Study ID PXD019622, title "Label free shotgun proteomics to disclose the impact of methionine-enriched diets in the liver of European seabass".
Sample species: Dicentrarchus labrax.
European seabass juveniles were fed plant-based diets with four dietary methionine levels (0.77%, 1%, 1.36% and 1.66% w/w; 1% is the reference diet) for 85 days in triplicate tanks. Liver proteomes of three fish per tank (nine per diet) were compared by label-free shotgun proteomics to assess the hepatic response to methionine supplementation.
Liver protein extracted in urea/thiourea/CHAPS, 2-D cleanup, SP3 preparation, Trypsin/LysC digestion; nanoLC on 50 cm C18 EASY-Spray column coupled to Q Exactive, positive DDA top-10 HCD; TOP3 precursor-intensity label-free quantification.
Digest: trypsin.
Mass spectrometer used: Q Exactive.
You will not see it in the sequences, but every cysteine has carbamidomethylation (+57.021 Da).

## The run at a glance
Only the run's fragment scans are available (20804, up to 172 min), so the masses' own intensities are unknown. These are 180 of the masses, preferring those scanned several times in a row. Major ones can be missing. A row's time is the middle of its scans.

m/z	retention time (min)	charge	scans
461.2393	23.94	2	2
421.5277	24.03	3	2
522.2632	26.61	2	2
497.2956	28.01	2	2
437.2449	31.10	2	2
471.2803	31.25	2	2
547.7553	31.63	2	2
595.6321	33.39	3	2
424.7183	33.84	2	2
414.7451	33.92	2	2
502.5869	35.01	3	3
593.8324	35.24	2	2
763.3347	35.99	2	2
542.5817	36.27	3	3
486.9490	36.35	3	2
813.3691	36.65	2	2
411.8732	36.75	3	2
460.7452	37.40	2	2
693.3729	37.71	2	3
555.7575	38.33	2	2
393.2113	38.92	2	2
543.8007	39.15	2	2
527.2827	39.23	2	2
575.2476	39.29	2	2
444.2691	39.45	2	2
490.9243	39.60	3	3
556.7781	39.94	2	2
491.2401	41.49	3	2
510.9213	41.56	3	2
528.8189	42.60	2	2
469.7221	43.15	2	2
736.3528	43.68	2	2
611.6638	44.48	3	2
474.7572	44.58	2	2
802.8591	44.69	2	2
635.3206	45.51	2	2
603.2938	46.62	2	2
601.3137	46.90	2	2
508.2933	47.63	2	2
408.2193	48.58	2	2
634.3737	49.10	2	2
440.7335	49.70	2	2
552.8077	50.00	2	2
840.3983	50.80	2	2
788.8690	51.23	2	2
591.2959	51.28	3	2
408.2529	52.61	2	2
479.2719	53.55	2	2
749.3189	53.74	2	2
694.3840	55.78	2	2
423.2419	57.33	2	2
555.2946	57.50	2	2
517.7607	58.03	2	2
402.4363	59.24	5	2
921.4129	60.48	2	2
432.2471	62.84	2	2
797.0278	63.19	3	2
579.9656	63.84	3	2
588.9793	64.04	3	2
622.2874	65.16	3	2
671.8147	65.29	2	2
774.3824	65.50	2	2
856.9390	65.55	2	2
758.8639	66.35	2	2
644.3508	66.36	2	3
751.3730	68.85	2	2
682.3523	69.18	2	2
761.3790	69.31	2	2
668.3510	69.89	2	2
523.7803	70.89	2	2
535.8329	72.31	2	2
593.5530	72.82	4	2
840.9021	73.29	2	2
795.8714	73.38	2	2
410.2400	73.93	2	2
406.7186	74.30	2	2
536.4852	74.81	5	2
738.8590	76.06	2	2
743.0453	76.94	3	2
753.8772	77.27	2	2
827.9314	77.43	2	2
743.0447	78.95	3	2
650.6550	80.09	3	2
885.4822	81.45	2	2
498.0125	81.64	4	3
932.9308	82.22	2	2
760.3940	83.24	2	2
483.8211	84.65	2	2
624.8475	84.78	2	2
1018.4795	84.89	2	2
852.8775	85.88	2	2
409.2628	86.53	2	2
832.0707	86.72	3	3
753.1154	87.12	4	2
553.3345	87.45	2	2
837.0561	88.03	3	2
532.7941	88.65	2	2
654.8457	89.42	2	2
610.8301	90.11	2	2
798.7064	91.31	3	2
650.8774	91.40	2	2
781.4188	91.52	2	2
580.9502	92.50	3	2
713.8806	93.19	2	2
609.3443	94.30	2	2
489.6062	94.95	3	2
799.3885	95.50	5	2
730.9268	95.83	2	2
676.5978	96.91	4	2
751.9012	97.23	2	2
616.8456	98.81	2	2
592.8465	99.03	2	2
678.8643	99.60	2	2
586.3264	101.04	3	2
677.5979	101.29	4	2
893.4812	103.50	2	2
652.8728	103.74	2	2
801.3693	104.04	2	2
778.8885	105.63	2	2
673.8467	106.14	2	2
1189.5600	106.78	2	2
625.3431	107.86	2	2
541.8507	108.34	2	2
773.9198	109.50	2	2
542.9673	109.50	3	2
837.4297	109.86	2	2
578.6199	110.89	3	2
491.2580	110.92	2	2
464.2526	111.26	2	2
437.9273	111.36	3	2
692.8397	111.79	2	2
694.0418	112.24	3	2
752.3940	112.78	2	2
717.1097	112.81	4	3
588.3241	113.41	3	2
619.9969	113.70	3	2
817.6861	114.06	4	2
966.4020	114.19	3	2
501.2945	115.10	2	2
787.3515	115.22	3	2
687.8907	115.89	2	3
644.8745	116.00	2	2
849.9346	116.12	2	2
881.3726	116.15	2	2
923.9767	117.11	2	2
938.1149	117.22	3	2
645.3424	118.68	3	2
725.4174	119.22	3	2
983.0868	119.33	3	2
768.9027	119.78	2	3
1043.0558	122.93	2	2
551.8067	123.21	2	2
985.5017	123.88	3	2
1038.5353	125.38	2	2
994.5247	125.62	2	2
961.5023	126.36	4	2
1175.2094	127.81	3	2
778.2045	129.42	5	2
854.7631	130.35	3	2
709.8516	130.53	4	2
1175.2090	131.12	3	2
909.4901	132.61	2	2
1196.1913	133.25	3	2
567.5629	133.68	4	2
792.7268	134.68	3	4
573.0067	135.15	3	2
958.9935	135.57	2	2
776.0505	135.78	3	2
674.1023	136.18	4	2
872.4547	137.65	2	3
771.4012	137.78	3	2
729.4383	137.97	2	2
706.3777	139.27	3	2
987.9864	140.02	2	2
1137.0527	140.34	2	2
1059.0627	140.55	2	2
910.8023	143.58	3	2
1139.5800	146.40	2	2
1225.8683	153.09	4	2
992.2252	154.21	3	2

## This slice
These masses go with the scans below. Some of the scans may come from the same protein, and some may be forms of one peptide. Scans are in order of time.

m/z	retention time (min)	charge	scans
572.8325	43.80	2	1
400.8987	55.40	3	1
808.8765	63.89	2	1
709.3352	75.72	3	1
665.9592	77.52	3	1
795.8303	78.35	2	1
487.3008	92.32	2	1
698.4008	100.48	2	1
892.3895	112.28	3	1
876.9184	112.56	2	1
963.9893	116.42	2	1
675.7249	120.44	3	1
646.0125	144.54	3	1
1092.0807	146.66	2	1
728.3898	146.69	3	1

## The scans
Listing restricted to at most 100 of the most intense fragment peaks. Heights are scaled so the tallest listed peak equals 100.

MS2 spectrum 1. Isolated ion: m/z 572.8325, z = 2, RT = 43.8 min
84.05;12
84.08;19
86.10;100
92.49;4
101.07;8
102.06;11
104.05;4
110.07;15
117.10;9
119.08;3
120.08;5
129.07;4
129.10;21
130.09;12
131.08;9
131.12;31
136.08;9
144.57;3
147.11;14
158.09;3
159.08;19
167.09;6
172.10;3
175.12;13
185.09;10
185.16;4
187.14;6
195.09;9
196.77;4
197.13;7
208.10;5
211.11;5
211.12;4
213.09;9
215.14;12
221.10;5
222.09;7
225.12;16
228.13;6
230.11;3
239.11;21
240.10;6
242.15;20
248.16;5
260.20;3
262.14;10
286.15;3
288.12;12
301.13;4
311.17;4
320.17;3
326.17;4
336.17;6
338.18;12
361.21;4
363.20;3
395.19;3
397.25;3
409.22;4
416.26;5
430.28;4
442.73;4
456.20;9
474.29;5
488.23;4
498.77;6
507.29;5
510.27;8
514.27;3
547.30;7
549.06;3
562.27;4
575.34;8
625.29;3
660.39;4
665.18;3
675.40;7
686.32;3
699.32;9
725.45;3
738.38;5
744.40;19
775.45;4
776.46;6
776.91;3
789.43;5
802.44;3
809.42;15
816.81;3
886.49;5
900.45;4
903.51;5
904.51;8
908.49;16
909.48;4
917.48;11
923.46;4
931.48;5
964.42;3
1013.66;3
Likeliest peptide: LQQTVTLVDK
ID confidence: 0.99
From: Protein 4.1 (A0A8P4K9T7)
Matched peaks: 84.05 imm. Q-NH3, 84.08 imm. K-NH3, 86.10 imm. L/I, 101.07 imm. Q, 129.10 y1-H2O, 130.09 y1-NH3, 147.11 y1, 225.12 b2-NH3, 242.15 b2, 262.14 y2, 361.21 y3, 474.29 y4, 507.29 y9-H2O++, 575.34 y5, 775.45 y7, 886.49 y8-NH3, 903.51 y8

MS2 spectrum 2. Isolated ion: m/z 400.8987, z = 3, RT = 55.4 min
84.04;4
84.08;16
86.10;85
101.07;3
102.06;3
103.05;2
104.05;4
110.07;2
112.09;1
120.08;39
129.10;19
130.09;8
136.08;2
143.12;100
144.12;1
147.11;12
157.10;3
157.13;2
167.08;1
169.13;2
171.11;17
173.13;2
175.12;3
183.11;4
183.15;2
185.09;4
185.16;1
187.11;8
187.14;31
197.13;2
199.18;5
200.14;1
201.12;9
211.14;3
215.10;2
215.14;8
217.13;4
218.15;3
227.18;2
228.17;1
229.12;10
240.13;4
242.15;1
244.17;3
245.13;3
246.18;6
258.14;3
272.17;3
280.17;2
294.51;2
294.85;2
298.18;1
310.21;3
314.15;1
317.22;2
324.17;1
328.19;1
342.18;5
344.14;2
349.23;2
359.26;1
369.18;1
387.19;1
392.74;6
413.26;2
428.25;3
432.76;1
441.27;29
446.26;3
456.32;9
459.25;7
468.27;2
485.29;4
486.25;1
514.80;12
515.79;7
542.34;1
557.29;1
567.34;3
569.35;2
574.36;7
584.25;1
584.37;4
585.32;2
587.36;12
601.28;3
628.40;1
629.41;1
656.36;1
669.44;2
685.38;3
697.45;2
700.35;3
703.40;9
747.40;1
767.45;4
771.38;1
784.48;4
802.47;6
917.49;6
Likeliest peptide: GIIDVEKEVAK
ID confidence: 0.99
From: Valine--tRNA ligase (A0A8P4G0H1)
Matched peaks: 84.04 imm. E-H2O, 84.08 imm. K-NH3, 86.10 imm. L/I, 102.06 imm. E, 129.10 y1-H2O, 130.09 y1-NH3, 143.12 a2, 147.11 y1, 171.11 b2, 187.11 int. DV-CO, 199.18 int. II-CO, 200.14 y2-H2O, 201.12 y2-NH3, 215.10 int. DV, 218.15 y2, 227.18 int. II, 229.12 int. ID, 240.13 int. EK-H2O, 258.14 int. EK, 317.22 y3, 328.19 int. IDV, 344.14 int. DVE, 369.18 int. EKE-H2O, 387.19 int. EKE, 428.25 y4-H2O, 441.27 int. IIDV, 446.26 y4, 459.25 y8++, 486.25 int. VEKE, 515.79 y9++, 574.36 y5, 685.38 y6-H2O, 703.40 y6, 802.47 y7, 917.49 y8

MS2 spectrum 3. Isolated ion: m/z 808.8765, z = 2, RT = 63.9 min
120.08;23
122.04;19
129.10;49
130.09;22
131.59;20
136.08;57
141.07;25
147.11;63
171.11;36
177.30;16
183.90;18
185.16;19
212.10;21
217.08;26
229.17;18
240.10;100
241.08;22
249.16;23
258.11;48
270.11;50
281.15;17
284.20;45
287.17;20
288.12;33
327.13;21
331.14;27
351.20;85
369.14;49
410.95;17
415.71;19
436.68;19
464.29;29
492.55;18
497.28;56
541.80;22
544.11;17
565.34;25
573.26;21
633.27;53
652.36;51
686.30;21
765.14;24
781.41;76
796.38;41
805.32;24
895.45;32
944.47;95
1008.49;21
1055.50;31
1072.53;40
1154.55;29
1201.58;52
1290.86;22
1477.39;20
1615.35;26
Likeliest peptide: ASEQEQYESTIGFK
ID confidence: 0.99
From: Protein 4.1 (A0A8P4K9T7)
Matched peaks: 120.08 imm. F, 129.10 y1-H2O, 130.09 y1-NH3, 136.08 imm. Y, 141.07 b2-H2O, 147.11 y1, 171.11 int. IG, 217.08 int. SE, 240.10 int. EQ-H2O, 258.11 int. EQ, 270.11 b3-H2O, 288.12 b3, 351.20 y3, 464.29 y4, 565.34 y5, 652.36 y6, 781.41 y7, 944.47 y8, 1055.50 y9-NH3, 1072.53 y9, 1201.58 y10

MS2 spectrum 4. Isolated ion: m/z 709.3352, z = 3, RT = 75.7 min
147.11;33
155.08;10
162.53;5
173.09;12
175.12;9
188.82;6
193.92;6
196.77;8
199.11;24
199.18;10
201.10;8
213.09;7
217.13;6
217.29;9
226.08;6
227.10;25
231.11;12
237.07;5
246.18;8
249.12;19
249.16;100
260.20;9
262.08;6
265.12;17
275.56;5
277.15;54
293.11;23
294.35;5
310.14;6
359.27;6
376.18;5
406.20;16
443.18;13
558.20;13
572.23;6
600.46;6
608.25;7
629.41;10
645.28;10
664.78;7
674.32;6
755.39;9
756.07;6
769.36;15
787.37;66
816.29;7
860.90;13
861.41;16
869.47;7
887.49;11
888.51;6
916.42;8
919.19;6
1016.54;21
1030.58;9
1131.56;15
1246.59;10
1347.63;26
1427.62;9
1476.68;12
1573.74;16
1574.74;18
Likeliest peptide: IYEFPETDDEEENRLVK
ID confidence: 0.99
From: Septin (A0A8C4E0Q2)
Matched peaks: 147.11 y1, 199.11 int. PE-CO, 227.10 int. PE, 246.18 y2, 249.16 a2, 265.12 int. YE-CO, 277.15 b2, 293.11 int. YE, 359.27 y3, 406.20 b3, 443.18 int. PETD, 558.20 int. PETDD, 629.41 y5, 674.32 y11++, 787.37 y13++, 860.90 y14++, 861.41 y14++ isotope, 887.49 y7, 916.42 y15-H2O++, 1016.54 y8, 1131.56 y9, 1246.59 y10, 1347.63 y11, 1476.68 y12, 1573.74 y13, 1574.74 y13 isotope

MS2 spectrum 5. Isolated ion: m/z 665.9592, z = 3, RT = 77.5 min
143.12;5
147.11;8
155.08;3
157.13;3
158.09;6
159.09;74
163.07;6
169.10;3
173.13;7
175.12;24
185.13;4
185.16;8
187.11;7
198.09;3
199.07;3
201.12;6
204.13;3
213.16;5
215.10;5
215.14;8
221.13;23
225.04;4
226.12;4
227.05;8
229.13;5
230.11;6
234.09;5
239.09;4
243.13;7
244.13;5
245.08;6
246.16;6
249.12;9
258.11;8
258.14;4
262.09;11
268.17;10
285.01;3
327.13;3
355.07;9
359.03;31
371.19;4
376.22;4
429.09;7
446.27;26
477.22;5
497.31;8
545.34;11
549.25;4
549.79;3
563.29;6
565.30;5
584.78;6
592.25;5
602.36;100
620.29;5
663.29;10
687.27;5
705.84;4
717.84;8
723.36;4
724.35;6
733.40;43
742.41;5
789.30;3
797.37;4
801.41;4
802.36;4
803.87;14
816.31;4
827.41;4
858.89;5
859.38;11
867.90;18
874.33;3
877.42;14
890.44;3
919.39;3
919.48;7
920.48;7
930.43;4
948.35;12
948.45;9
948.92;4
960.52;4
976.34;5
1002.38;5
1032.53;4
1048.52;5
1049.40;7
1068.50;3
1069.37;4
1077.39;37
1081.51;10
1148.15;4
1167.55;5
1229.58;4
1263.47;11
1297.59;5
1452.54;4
Likeliest peptide: TCQGDRDDEWMGVSLAR
ID confidence: 0.99
From: Integrin, alpha 9 (itga9, A0A8C4EHS4)
Matched peaks: 157.13 int. LA-CO, 158.09 y1-NH3, 159.09 imm. W, 169.10 int. VS-H2O, 173.13 int. SL-CO, 175.12 y1, 185.13 int. LA, 187.11 int. VS, 201.12 int. SL, 226.12 int. GVS-H2O, 229.13 y2-NH3, 234.09 a2, 244.13 int. GVS, 245.08 int. DE, 246.16 y2, 262.09 b2, 446.27 y4, 545.34 y5, 602.36 y6, 717.84 y12++, 733.40 y7, 803.87 y14++, 858.89 y15-H2O++, 859.38 y15-NH3++, 867.90 y15++, 919.48 y8, 920.48 y8 isotope, 948.35 b8, 1048.52 y9, 1049.40 a9, 1077.39 b9, 1263.47 b10

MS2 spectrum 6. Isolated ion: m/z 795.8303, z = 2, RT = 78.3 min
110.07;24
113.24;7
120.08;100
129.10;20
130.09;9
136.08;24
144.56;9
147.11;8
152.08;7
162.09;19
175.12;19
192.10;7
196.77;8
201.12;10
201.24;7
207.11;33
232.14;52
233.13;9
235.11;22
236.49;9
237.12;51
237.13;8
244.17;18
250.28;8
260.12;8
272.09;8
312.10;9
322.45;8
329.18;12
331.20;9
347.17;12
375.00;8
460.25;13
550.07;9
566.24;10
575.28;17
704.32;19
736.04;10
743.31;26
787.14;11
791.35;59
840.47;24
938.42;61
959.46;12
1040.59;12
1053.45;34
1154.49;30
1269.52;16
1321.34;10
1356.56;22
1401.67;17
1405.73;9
Likeliest peptide: FSSDTDFSEDLDGR
ID confidence: 0.99
From: Cohesin subunit SA (stag2b, A0A8C4F5E3)
Matched peaks: 120.08 imm. F, 175.12 y1, 207.11 a2, 232.14 y2, 235.11 b2, 347.17 y3, 460.25 y4, 575.28 y5, 704.32 y6, 791.35 y7, 938.42 y8, 1053.45 y9, 1154.49 y10, 1269.52 y11, 1356.56 y12

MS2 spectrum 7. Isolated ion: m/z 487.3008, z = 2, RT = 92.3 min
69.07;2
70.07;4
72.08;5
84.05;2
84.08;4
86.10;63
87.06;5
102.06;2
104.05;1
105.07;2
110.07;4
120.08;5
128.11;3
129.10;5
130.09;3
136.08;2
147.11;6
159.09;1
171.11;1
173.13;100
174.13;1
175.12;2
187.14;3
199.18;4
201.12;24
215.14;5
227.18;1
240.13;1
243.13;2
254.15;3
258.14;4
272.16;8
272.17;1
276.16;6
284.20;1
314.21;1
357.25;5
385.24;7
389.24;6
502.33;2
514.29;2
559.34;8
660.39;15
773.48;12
Likeliest peptide: SIITGLLEK
ID confidence: 0.99
From: SEC24 homolog D, COPII coat complex component (sec24d, A0A8C4I6M0)
Matched peaks: 84.05 imm. E-H2O, 84.08 imm. K-NH3, 86.10 imm. L/I, 102.06 imm. E, 129.10 y1-H2O, 130.09 y1-NH3, 147.11 y1, 171.11 int. GL, 173.13 a2, 187.14 int. IT-CO, 199.18 int. II-CO, 201.12 b2, 215.14 int. IT, 227.18 int. II, 243.13 int. LE, 254.15 int. ITG-H2O, 258.14 y2-H2O, 272.16 int. ITG, 276.16 y2, 284.20 int. GLL, 314.21 b3, 385.24 int. IITG, 389.24 y3, 502.33 y4, 559.34 y5, 660.39 y6, 773.48 y7

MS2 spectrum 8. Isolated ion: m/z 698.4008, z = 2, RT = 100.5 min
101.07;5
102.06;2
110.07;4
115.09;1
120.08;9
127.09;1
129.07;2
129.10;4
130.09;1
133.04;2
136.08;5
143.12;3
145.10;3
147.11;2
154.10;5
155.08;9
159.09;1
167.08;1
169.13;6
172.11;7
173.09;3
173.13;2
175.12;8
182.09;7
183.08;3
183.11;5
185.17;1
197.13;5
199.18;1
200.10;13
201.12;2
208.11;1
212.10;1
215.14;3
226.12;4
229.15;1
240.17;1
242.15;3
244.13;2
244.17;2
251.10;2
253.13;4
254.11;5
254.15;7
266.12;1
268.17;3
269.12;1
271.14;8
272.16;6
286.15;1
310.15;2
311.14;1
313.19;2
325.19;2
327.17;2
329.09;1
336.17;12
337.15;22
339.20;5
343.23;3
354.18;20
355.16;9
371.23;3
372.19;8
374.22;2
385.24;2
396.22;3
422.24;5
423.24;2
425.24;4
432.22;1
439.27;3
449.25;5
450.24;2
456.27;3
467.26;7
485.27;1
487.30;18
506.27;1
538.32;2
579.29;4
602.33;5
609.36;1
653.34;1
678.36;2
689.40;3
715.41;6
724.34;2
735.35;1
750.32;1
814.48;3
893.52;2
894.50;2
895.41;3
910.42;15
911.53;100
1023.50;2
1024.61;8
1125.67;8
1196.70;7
Likeliest peptide: QAATIPVLDLAQR
ID confidence: 0.99
From: NADH dehydrogenase [ubiquinone] flavoprotein 2, mitochondrial (A0A8P4GJ40)
Matched peaks: 101.07 a1, 145.10 int. AT-CO, 155.08 int. AT-H2O, 169.13 int. PV-CO, 172.11 a2, 173.09 int. AT, 175.12 y1, 182.09 b2-H2O, 183.08 b2-NH3, 197.13 int. PV, 200.10 b2, 215.14 int. TI, 226.12 int. AAT-H2O, 244.13 int. AAT, 253.13 b3-H2O, 254.11 b3-NH3, 271.14 b3, 286.15 y2-NH3, 313.19 int. LAQ, 354.18 b4-H2O, 355.16 b4-NH3, 372.19 b4, 374.22 y3, 425.24 int. PVLD, 456.27 y8++, 467.26 b5-H2O, 485.27 b5, 487.30 y4, 538.32 int. PVLDL, 602.33 y5, 609.36 int. PVLDLA, 689.40 parent-H2O++, 715.41 y6, 814.48 y7, 893.52 y8-H2O, 894.50 y8-NH3, 911.53 y8, 1024.61 y9, 1125.67 y10, 1196.70 y11
Likely also present: DPFHQVLTEQGCVFQER (3+, m/z 697.33): 432.22 y3, 579.29 y4, 678.36 y5, 724.34 b6, 895.41 y7

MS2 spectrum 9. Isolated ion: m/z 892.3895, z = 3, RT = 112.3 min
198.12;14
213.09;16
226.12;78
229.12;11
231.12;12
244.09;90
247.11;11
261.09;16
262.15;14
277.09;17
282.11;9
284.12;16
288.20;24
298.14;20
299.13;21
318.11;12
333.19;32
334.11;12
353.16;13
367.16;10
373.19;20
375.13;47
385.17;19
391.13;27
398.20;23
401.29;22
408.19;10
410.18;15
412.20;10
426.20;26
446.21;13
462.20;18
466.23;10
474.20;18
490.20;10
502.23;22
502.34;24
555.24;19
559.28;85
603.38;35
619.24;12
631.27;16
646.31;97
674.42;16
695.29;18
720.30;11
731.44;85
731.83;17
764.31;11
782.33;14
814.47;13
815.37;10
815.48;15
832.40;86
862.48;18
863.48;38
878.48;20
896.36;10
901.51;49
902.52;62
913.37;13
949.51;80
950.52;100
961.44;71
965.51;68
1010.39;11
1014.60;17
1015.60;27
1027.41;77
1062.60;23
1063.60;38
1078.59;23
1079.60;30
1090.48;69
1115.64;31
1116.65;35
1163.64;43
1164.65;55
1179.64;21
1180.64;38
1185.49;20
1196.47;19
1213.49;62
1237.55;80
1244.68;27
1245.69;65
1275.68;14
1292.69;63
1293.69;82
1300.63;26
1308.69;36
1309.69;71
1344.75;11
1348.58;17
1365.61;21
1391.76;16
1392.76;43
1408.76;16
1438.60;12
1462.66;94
Likeliest peptide: NTHGPGMSMNWPQFEEWSPEASR
ID confidence: 0.99
From: Protein kinase C and casein kinase substrate in neurons 3 (pacsin3, A0A8C4HFU8)
Matched peaks: 262.15 y2, 298.14 int. PEA, 333.19 y3, 353.16 b3, 373.19 int. PQF, 385.17 int. SPEA, 408.19 y7-NH3++, 410.18 b4, 412.20 int. WPQ, 502.23 int. PQFE, 559.28 y5, 631.27 int. PQFEE, 646.31 y6, 695.29 b7, 731.83 y12++, 764.31 b8-H2O, 782.33 b8, 815.37 y7-NH3, 832.40 y7, 913.37 b9, 961.44 y8, 1010.39 b10-NH3, 1027.41 b10, 1090.48 y9, 1185.49 a11, 1196.47 b11-NH3, 1213.49 b11, 1237.55 y10, 1348.58 y11-NH3, 1365.61 y11, 1438.60 b13, 1462.66 y12

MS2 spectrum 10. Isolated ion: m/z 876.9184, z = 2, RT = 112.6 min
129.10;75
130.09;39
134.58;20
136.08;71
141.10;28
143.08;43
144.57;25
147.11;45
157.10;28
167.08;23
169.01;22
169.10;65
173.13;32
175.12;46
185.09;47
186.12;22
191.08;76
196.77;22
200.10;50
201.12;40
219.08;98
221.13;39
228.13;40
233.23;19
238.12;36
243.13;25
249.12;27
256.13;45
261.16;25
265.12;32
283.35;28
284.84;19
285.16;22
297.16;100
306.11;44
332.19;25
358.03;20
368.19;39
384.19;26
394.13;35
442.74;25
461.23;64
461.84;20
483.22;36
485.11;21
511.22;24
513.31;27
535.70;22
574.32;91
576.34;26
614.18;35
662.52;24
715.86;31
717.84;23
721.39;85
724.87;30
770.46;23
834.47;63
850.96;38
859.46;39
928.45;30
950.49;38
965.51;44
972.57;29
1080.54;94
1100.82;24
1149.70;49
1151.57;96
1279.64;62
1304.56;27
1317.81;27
Likeliest peptide: SMSPAQADMLFLENAK
ID confidence: 0.99
From: Protein 4.1 (A0A8P4K9T7)
Matched peaks: 129.10 y1-H2O, 130.09 y1-NH3, 147.11 y1, 191.08 a2, 201.12 y2-NH3, 219.08 b2, 238.12 int. SPA-H2O, 256.13 int. SPA, 297.16 int. PAQ, 306.11 b3, 332.19 y3, 368.19 int. PAQA, 384.19 int. SPAQ, 461.23 y4, 483.22 int. PAQAD, 574.32 y5, 721.39 y6, 834.47 y7, 965.51 y8, 1080.54 y9, 1151.57 y10, 1279.64 y11

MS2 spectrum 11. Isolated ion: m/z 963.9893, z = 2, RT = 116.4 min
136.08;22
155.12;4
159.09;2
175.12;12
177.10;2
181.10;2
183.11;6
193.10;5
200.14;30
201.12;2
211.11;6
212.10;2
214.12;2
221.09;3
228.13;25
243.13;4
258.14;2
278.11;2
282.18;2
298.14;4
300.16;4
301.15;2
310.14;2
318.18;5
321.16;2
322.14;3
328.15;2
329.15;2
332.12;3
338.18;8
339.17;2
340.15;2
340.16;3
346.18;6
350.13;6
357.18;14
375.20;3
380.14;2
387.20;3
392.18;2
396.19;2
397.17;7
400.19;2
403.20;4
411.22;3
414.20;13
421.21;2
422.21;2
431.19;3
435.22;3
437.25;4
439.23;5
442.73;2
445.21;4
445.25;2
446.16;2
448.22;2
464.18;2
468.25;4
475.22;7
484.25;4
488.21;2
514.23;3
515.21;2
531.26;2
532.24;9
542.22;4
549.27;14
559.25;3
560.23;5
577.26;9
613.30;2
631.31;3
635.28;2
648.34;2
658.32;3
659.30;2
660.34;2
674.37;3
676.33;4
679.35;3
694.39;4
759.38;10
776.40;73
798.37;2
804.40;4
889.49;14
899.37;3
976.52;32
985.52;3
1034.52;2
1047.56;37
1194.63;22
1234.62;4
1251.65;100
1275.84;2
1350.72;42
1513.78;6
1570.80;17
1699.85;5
Likeliest peptide: NLEGYVGFASLPNQVYR
ID confidence: 0.99
From: Septin (A0A8C4E0Q2)
Matched peaks: 136.08 imm. Y, 175.12 y1, 183.11 int. SL-H2O, 193.10 int. GY-CO, 200.14 a2, 201.12 int. SL, 211.11 b2-NH3, 212.10 int. PN, 221.09 int. GY, 228.13 b2, 243.13 int. LE, 300.16 int. LEG, 321.16 y2-NH3, 332.12 int. EGY-H2O, 338.18 y2, 339.17 b3-H2O, 340.15 b3-NH3, 340.16 int. PNQ, 350.13 int. EGY, 357.18 b3, 375.20 int. VGFA, 396.19 b4-H2O, 397.17 b4-NH3, 414.20 b4, 437.25 y3, 439.23 int. PNQV, 549.27 a5, 559.25 b5-H2O, 560.23 b5-NH3, 577.26 b5, 648.34 a6, 658.32 b6-H2O, 659.30 b6-NH3, 676.33 b6, 679.35 y5, 759.38 y6-NH3, 776.40 y6, 889.49 y7, 976.52 y8, 1047.56 y9, 1194.63 y10, 1234.62 y11-NH3, 1251.65 y11, 1350.72 y12, 1513.78 y13, 1570.80 y14, 1699.85 y15

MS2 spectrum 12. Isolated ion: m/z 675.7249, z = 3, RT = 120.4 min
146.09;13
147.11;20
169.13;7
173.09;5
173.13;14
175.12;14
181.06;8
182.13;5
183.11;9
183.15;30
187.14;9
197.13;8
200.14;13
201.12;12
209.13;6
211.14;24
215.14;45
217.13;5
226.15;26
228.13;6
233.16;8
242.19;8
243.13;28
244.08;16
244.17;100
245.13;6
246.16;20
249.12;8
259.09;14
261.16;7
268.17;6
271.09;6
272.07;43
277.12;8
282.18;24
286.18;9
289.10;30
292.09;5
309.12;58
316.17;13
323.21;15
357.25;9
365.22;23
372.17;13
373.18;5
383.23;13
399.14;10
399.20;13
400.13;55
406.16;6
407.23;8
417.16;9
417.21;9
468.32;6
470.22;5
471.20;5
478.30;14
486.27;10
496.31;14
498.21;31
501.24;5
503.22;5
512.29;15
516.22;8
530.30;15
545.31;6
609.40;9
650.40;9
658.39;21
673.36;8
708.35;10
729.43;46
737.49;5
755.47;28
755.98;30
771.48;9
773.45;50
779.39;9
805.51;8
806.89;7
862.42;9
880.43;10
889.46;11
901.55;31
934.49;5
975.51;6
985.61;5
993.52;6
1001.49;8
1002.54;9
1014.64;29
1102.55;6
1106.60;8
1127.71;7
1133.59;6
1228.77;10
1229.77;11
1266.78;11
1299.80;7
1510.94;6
Likeliest peptide: QCQVPLATIIKPFATLPK
ID confidence: 0.99
From: SEC24 homolog D, COPII coat complex component (sec24d, A0A8C4I6M0)
Matched peaks: 147.11 y1, 226.15 y2-H2O, 244.17 y2, 268.17 int. LAT-H2O, 271.09 b2-H2O, 272.07 b2-NH3, 282.18 int. PLA, 286.18 int. LAT, 289.10 b2, 316.17 int. PFA, 357.25 y3, 383.23 int. PLAT, 399.14 b3-H2O, 400.13 b3-NH3, 417.16 b3, 417.21 int. PFAT, 496.31 int. PLATI, 498.21 b4-H2O, 516.22 b4, 530.30 int. PFATL, 609.40 int. PLATII, 650.40 y12++, 658.39 y6-H2O, 708.35 b6-H2O, 755.47 y14++, 755.98 y14++ isotope, 773.45 y7, 779.39 b7-H2O, 880.43 b8-H2O, 901.55 y8, 993.52 b9-H2O, 1014.64 y9, 1106.60 b10-H2O, 1127.71 y10, 1228.77 y11, 1229.77 y11 isotope, 1299.80 y12
Likely also present: IEEFLEEMLCPPKYPK (3+, m/z 675.00): 243.13 b2, 372.17 b3, 407.23 y3, 729.43 y6, 889.46 y7, 1002.54 y8

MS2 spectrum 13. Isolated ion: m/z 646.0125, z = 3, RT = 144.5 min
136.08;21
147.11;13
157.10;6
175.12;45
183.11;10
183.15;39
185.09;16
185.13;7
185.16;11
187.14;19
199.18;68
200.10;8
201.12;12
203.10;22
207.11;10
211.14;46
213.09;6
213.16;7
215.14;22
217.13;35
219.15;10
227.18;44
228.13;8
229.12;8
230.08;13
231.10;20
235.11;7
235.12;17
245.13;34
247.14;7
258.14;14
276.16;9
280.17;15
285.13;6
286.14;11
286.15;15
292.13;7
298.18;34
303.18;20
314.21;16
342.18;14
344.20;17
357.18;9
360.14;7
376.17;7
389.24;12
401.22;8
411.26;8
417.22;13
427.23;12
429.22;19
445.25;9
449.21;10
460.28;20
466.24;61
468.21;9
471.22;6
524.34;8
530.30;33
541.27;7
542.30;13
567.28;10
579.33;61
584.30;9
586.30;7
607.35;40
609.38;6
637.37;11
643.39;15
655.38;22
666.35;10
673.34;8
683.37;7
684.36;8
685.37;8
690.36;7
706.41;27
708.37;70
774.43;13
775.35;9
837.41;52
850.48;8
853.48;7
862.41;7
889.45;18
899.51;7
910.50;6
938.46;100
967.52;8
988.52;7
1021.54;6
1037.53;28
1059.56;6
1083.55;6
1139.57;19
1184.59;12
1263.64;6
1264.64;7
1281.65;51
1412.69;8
Likeliest peptide: LLSPIMPFVTEELYQR
ID confidence: 0.99
From: Valine--tRNA ligase (A0A8P4G0H1)
Matched peaks: 136.08 imm. Y, 157.10 int. SP-CO, 175.12 y1, 183.11 int. LS-H2O, 183.15 int. PI-CO, 185.09 int. SP, 199.18 a2, 201.12 int. LS, 203.10 int. TE-CO, 211.14 int. PI, 213.09 int. TE-H2O, 217.13 int. PF-CO, 219.15 int. FV-CO, 227.18 b2, 231.10 int. TE, 245.13 int. PF, 247.14 int. FV, 280.17 int. LSP-H2O, 286.15 y2-NH3, 292.13 int. YQ, 298.18 int. LSP, 303.18 y2, 314.21 b3, 342.18 int. PIM, 344.20 int. PFV, 360.14 int. TEE, 376.17 int. MPF, 411.26 b4, 429.22 int. SPIM, 445.25 int. PFVT, 449.21 y3-NH3, 466.24 y3, 524.34 b5, 579.33 y4, 586.30 int. PIMPF, 637.37 b6-H2O, 655.38 b6, 685.37 int. PIMPFV, 690.36 y5-H2O, 708.37 y5, 837.41 y6, 899.51 b8, 938.46 y7, 1037.53 y8, 1184.59 y9, 1263.64 y10-H2O, 1264.64 y10-H2O isotope, 1281.65 y10, 1412.69 y11

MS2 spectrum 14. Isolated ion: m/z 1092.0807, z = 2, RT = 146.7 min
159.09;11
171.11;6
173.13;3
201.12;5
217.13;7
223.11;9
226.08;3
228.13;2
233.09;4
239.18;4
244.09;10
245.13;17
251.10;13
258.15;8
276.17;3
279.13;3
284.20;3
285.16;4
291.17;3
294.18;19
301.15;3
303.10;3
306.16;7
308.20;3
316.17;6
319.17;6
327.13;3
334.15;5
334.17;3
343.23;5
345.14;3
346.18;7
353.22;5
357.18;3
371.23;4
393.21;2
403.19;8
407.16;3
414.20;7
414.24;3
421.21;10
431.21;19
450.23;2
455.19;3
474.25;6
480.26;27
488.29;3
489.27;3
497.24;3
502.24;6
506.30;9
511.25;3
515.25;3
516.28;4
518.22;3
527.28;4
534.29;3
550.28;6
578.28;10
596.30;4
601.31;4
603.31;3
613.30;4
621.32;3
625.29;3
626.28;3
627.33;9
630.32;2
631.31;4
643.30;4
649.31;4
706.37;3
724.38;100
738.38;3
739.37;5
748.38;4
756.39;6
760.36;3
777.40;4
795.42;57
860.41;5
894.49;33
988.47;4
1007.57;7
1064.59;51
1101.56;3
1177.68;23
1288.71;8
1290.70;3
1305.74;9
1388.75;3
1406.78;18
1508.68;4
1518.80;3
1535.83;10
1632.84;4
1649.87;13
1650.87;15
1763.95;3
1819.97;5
Likeliest peptide: YSIGLNETQLGIVAPFWFK
ID confidence: 0.99
From: Enoyl-CoA delta isomerase 1, mitochondrial (eci1, A0A8C4HH04)
Matched peaks: 159.09 imm. W, 171.11 int. IG, 173.13 int. SI-CO, 201.12 int. SI, 217.13 int. PF-CO, 223.11 a2, 226.08 int. NE-H2O, 228.13 int. LN, 233.09 b2-H2O, 244.09 int. NE, 245.13 int. PF, 251.10 b2, 258.15 int. SIG, 276.17 y2-H2O, 284.20 int. IGL, 285.16 int. GLN, 294.18 y2, 306.16 int. FW-CO, 316.17 int. APF, 327.13 int. NET-H2O, 334.15 int. FW, 345.14 int. NET, 346.18 b3-H2O, 357.18 int. LNE, 371.23 int. SIGL, 393.21 a4, 403.19 b4-H2O, 414.20 int. GLNE, 421.21 b4, 431.21 int. PFW, 480.26 y3, 502.24 int. APFW, 506.30 a5, 516.28 b5-H2O, 534.29 b5, 578.28 int. PFWF, 627.33 y4, 630.32 b6-H2O, 631.31 b6-NH3, 724.38 y5, 795.42 y6, 860.41 b8-H2O, 894.49 y7, 988.47 b9-H2O, 1007.57 y8, 1064.59 y9, 1101.56 b10-H2O, 1177.68 y10, 1288.71 y11-NH3, 1305.74 y11, 1388.75 b13, 1406.78 y12, 1518.80 y13-NH3, 1535.83 y13, 1632.84 y14-NH3, 1649.87 y14, 1650.87 y14 isotope, 1819.97 y16

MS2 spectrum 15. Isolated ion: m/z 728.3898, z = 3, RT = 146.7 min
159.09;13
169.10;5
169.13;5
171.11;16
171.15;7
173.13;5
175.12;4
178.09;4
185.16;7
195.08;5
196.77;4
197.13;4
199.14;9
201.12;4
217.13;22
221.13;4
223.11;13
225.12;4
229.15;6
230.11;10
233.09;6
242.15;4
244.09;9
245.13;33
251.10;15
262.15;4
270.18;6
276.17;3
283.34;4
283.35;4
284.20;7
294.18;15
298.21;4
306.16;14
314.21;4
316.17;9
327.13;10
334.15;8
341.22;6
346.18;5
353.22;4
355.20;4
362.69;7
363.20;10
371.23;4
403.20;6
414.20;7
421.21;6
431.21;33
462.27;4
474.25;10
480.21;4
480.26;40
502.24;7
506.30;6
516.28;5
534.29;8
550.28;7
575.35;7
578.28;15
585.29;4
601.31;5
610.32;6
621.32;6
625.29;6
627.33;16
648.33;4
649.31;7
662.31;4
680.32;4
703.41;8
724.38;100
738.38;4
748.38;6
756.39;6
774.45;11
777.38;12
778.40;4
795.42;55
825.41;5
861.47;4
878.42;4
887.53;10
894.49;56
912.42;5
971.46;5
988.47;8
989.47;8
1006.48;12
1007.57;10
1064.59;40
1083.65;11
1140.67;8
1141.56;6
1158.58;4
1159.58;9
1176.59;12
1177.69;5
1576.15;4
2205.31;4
Same neutral mass as scan 14, at another charge and at about the same time. Recurring here: that scan's y2, y3, y4, y5, y6, y7, y8 and y9.
Likeliest peptide: YSIGLNETQLGIVAPFWFK
ID confidence: 0.99
From: Enoyl-CoA delta isomerase 1, mitochondrial (eci1, A0A8C4HH04)
Matched peaks: 159.09 imm. W, 169.10 int. AP, 171.11 int. IG, 173.13 int. SI-CO, 201.12 int. SI, 217.13 int. PF-CO, 223.11 a2, 230.11 int. TQ, 233.09 b2-H2O, 242.15 int. QL, 244.09 int. NE, 245.13 int. PF, 251.10 b2, 270.18 int. GIV, 276.17 y2-H2O, 284.20 int. IGL, 294.18 y2, 306.16 int. FW-CO, 316.17 int. APF, 334.15 int. FW, 341.22 int. GIVA, 346.18 b3-H2O, 362.69 y5++, 371.23 int. SIGL, 403.20 b4-H2O, 414.20 int. GLNE, 421.21 b4, 431.21 int. PFW, 480.26 y3, 502.24 int. APFW, 506.30 a5, 516.28 b5-H2O, 534.29 b5, 578.28 int. PFWF, 627.33 y4, 648.33 b6, 724.38 y5, 777.38 b7, 795.42 y6, 878.42 b8, 894.49 y7, 988.47 b9-H2O, 989.47 b9-NH3, 1006.48 b9, 1007.57 y8, 1064.59 y9, 1158.58 b11-H2O, 1176.59 b11

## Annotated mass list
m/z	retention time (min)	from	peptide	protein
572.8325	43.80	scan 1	LQQTVTLVDK	Protein 4.1 (A0A8P4K9T7)
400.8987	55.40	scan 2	GIIDVEKEVAK	Valine--tRNA ligase (A0A8P4G0H1)
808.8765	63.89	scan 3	ASEQEQYESTIGFK	Protein 4.1 (A0A8P4K9T7)
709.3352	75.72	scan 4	IYEFPETDDEEENRLVK	Septin (A0A8C4E0Q2)
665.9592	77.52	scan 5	TCQGDRDDEWMGVSLAR	itga9
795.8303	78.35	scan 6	FSSDTDFSEDLDGR	stag2b
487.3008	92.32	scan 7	SIITGLLEK	sec24d
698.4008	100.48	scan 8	QAATIPVLDLAQR	NADH dehydrogenase [ubiquinone] flavoprotein 2, mitochondrial (A0A8P4GJ40)
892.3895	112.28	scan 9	NTHGPGMSMNWPQFEEWSPEASR	pacsin3
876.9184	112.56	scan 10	SMSPAQADMLFLENAK	Protein 4.1 (A0A8P4K9T7)
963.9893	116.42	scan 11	NLEGYVGFASLPNQVYR	Septin (A0A8C4E0Q2)
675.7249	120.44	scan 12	QCQVPLATIIKPFATLPK	sec24d
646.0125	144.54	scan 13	LLSPIMPFVTEELYQR	Valine--tRNA ligase (A0A8P4G0H1)
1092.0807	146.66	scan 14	YSIGLNETQLGIVAPFWFK	eci1
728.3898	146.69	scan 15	YSIGLNETQLGIVAPFWFK	eci1

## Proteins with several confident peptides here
- Scans 1, 3 and 10: 3 peptides of Protein 4.1 (A0A8P4K9T7). These scans cover residues 681-696, 758-771 and 1052-1061 of its 2244 residues.
- Scans 2 and 13: 2 peptides of Valine--tRNA ligase (A0A8P4G0H1). These scans cover residues 1056-1071 and 1191-1201 of its 1262 residues.
- Scans 4 and 11: 2 peptides of Septin (A0A8C4E0Q2). These scans cover residues 14-30 and 210-226 of its 458 residues.
- Scans 7 and 12: 2 peptides of SEC24 homolog D, COPII coat complex component (sec24d, A0A8C4I6M0). These scans cover residues 360-377 and 1004-1012 of its 1064 residues.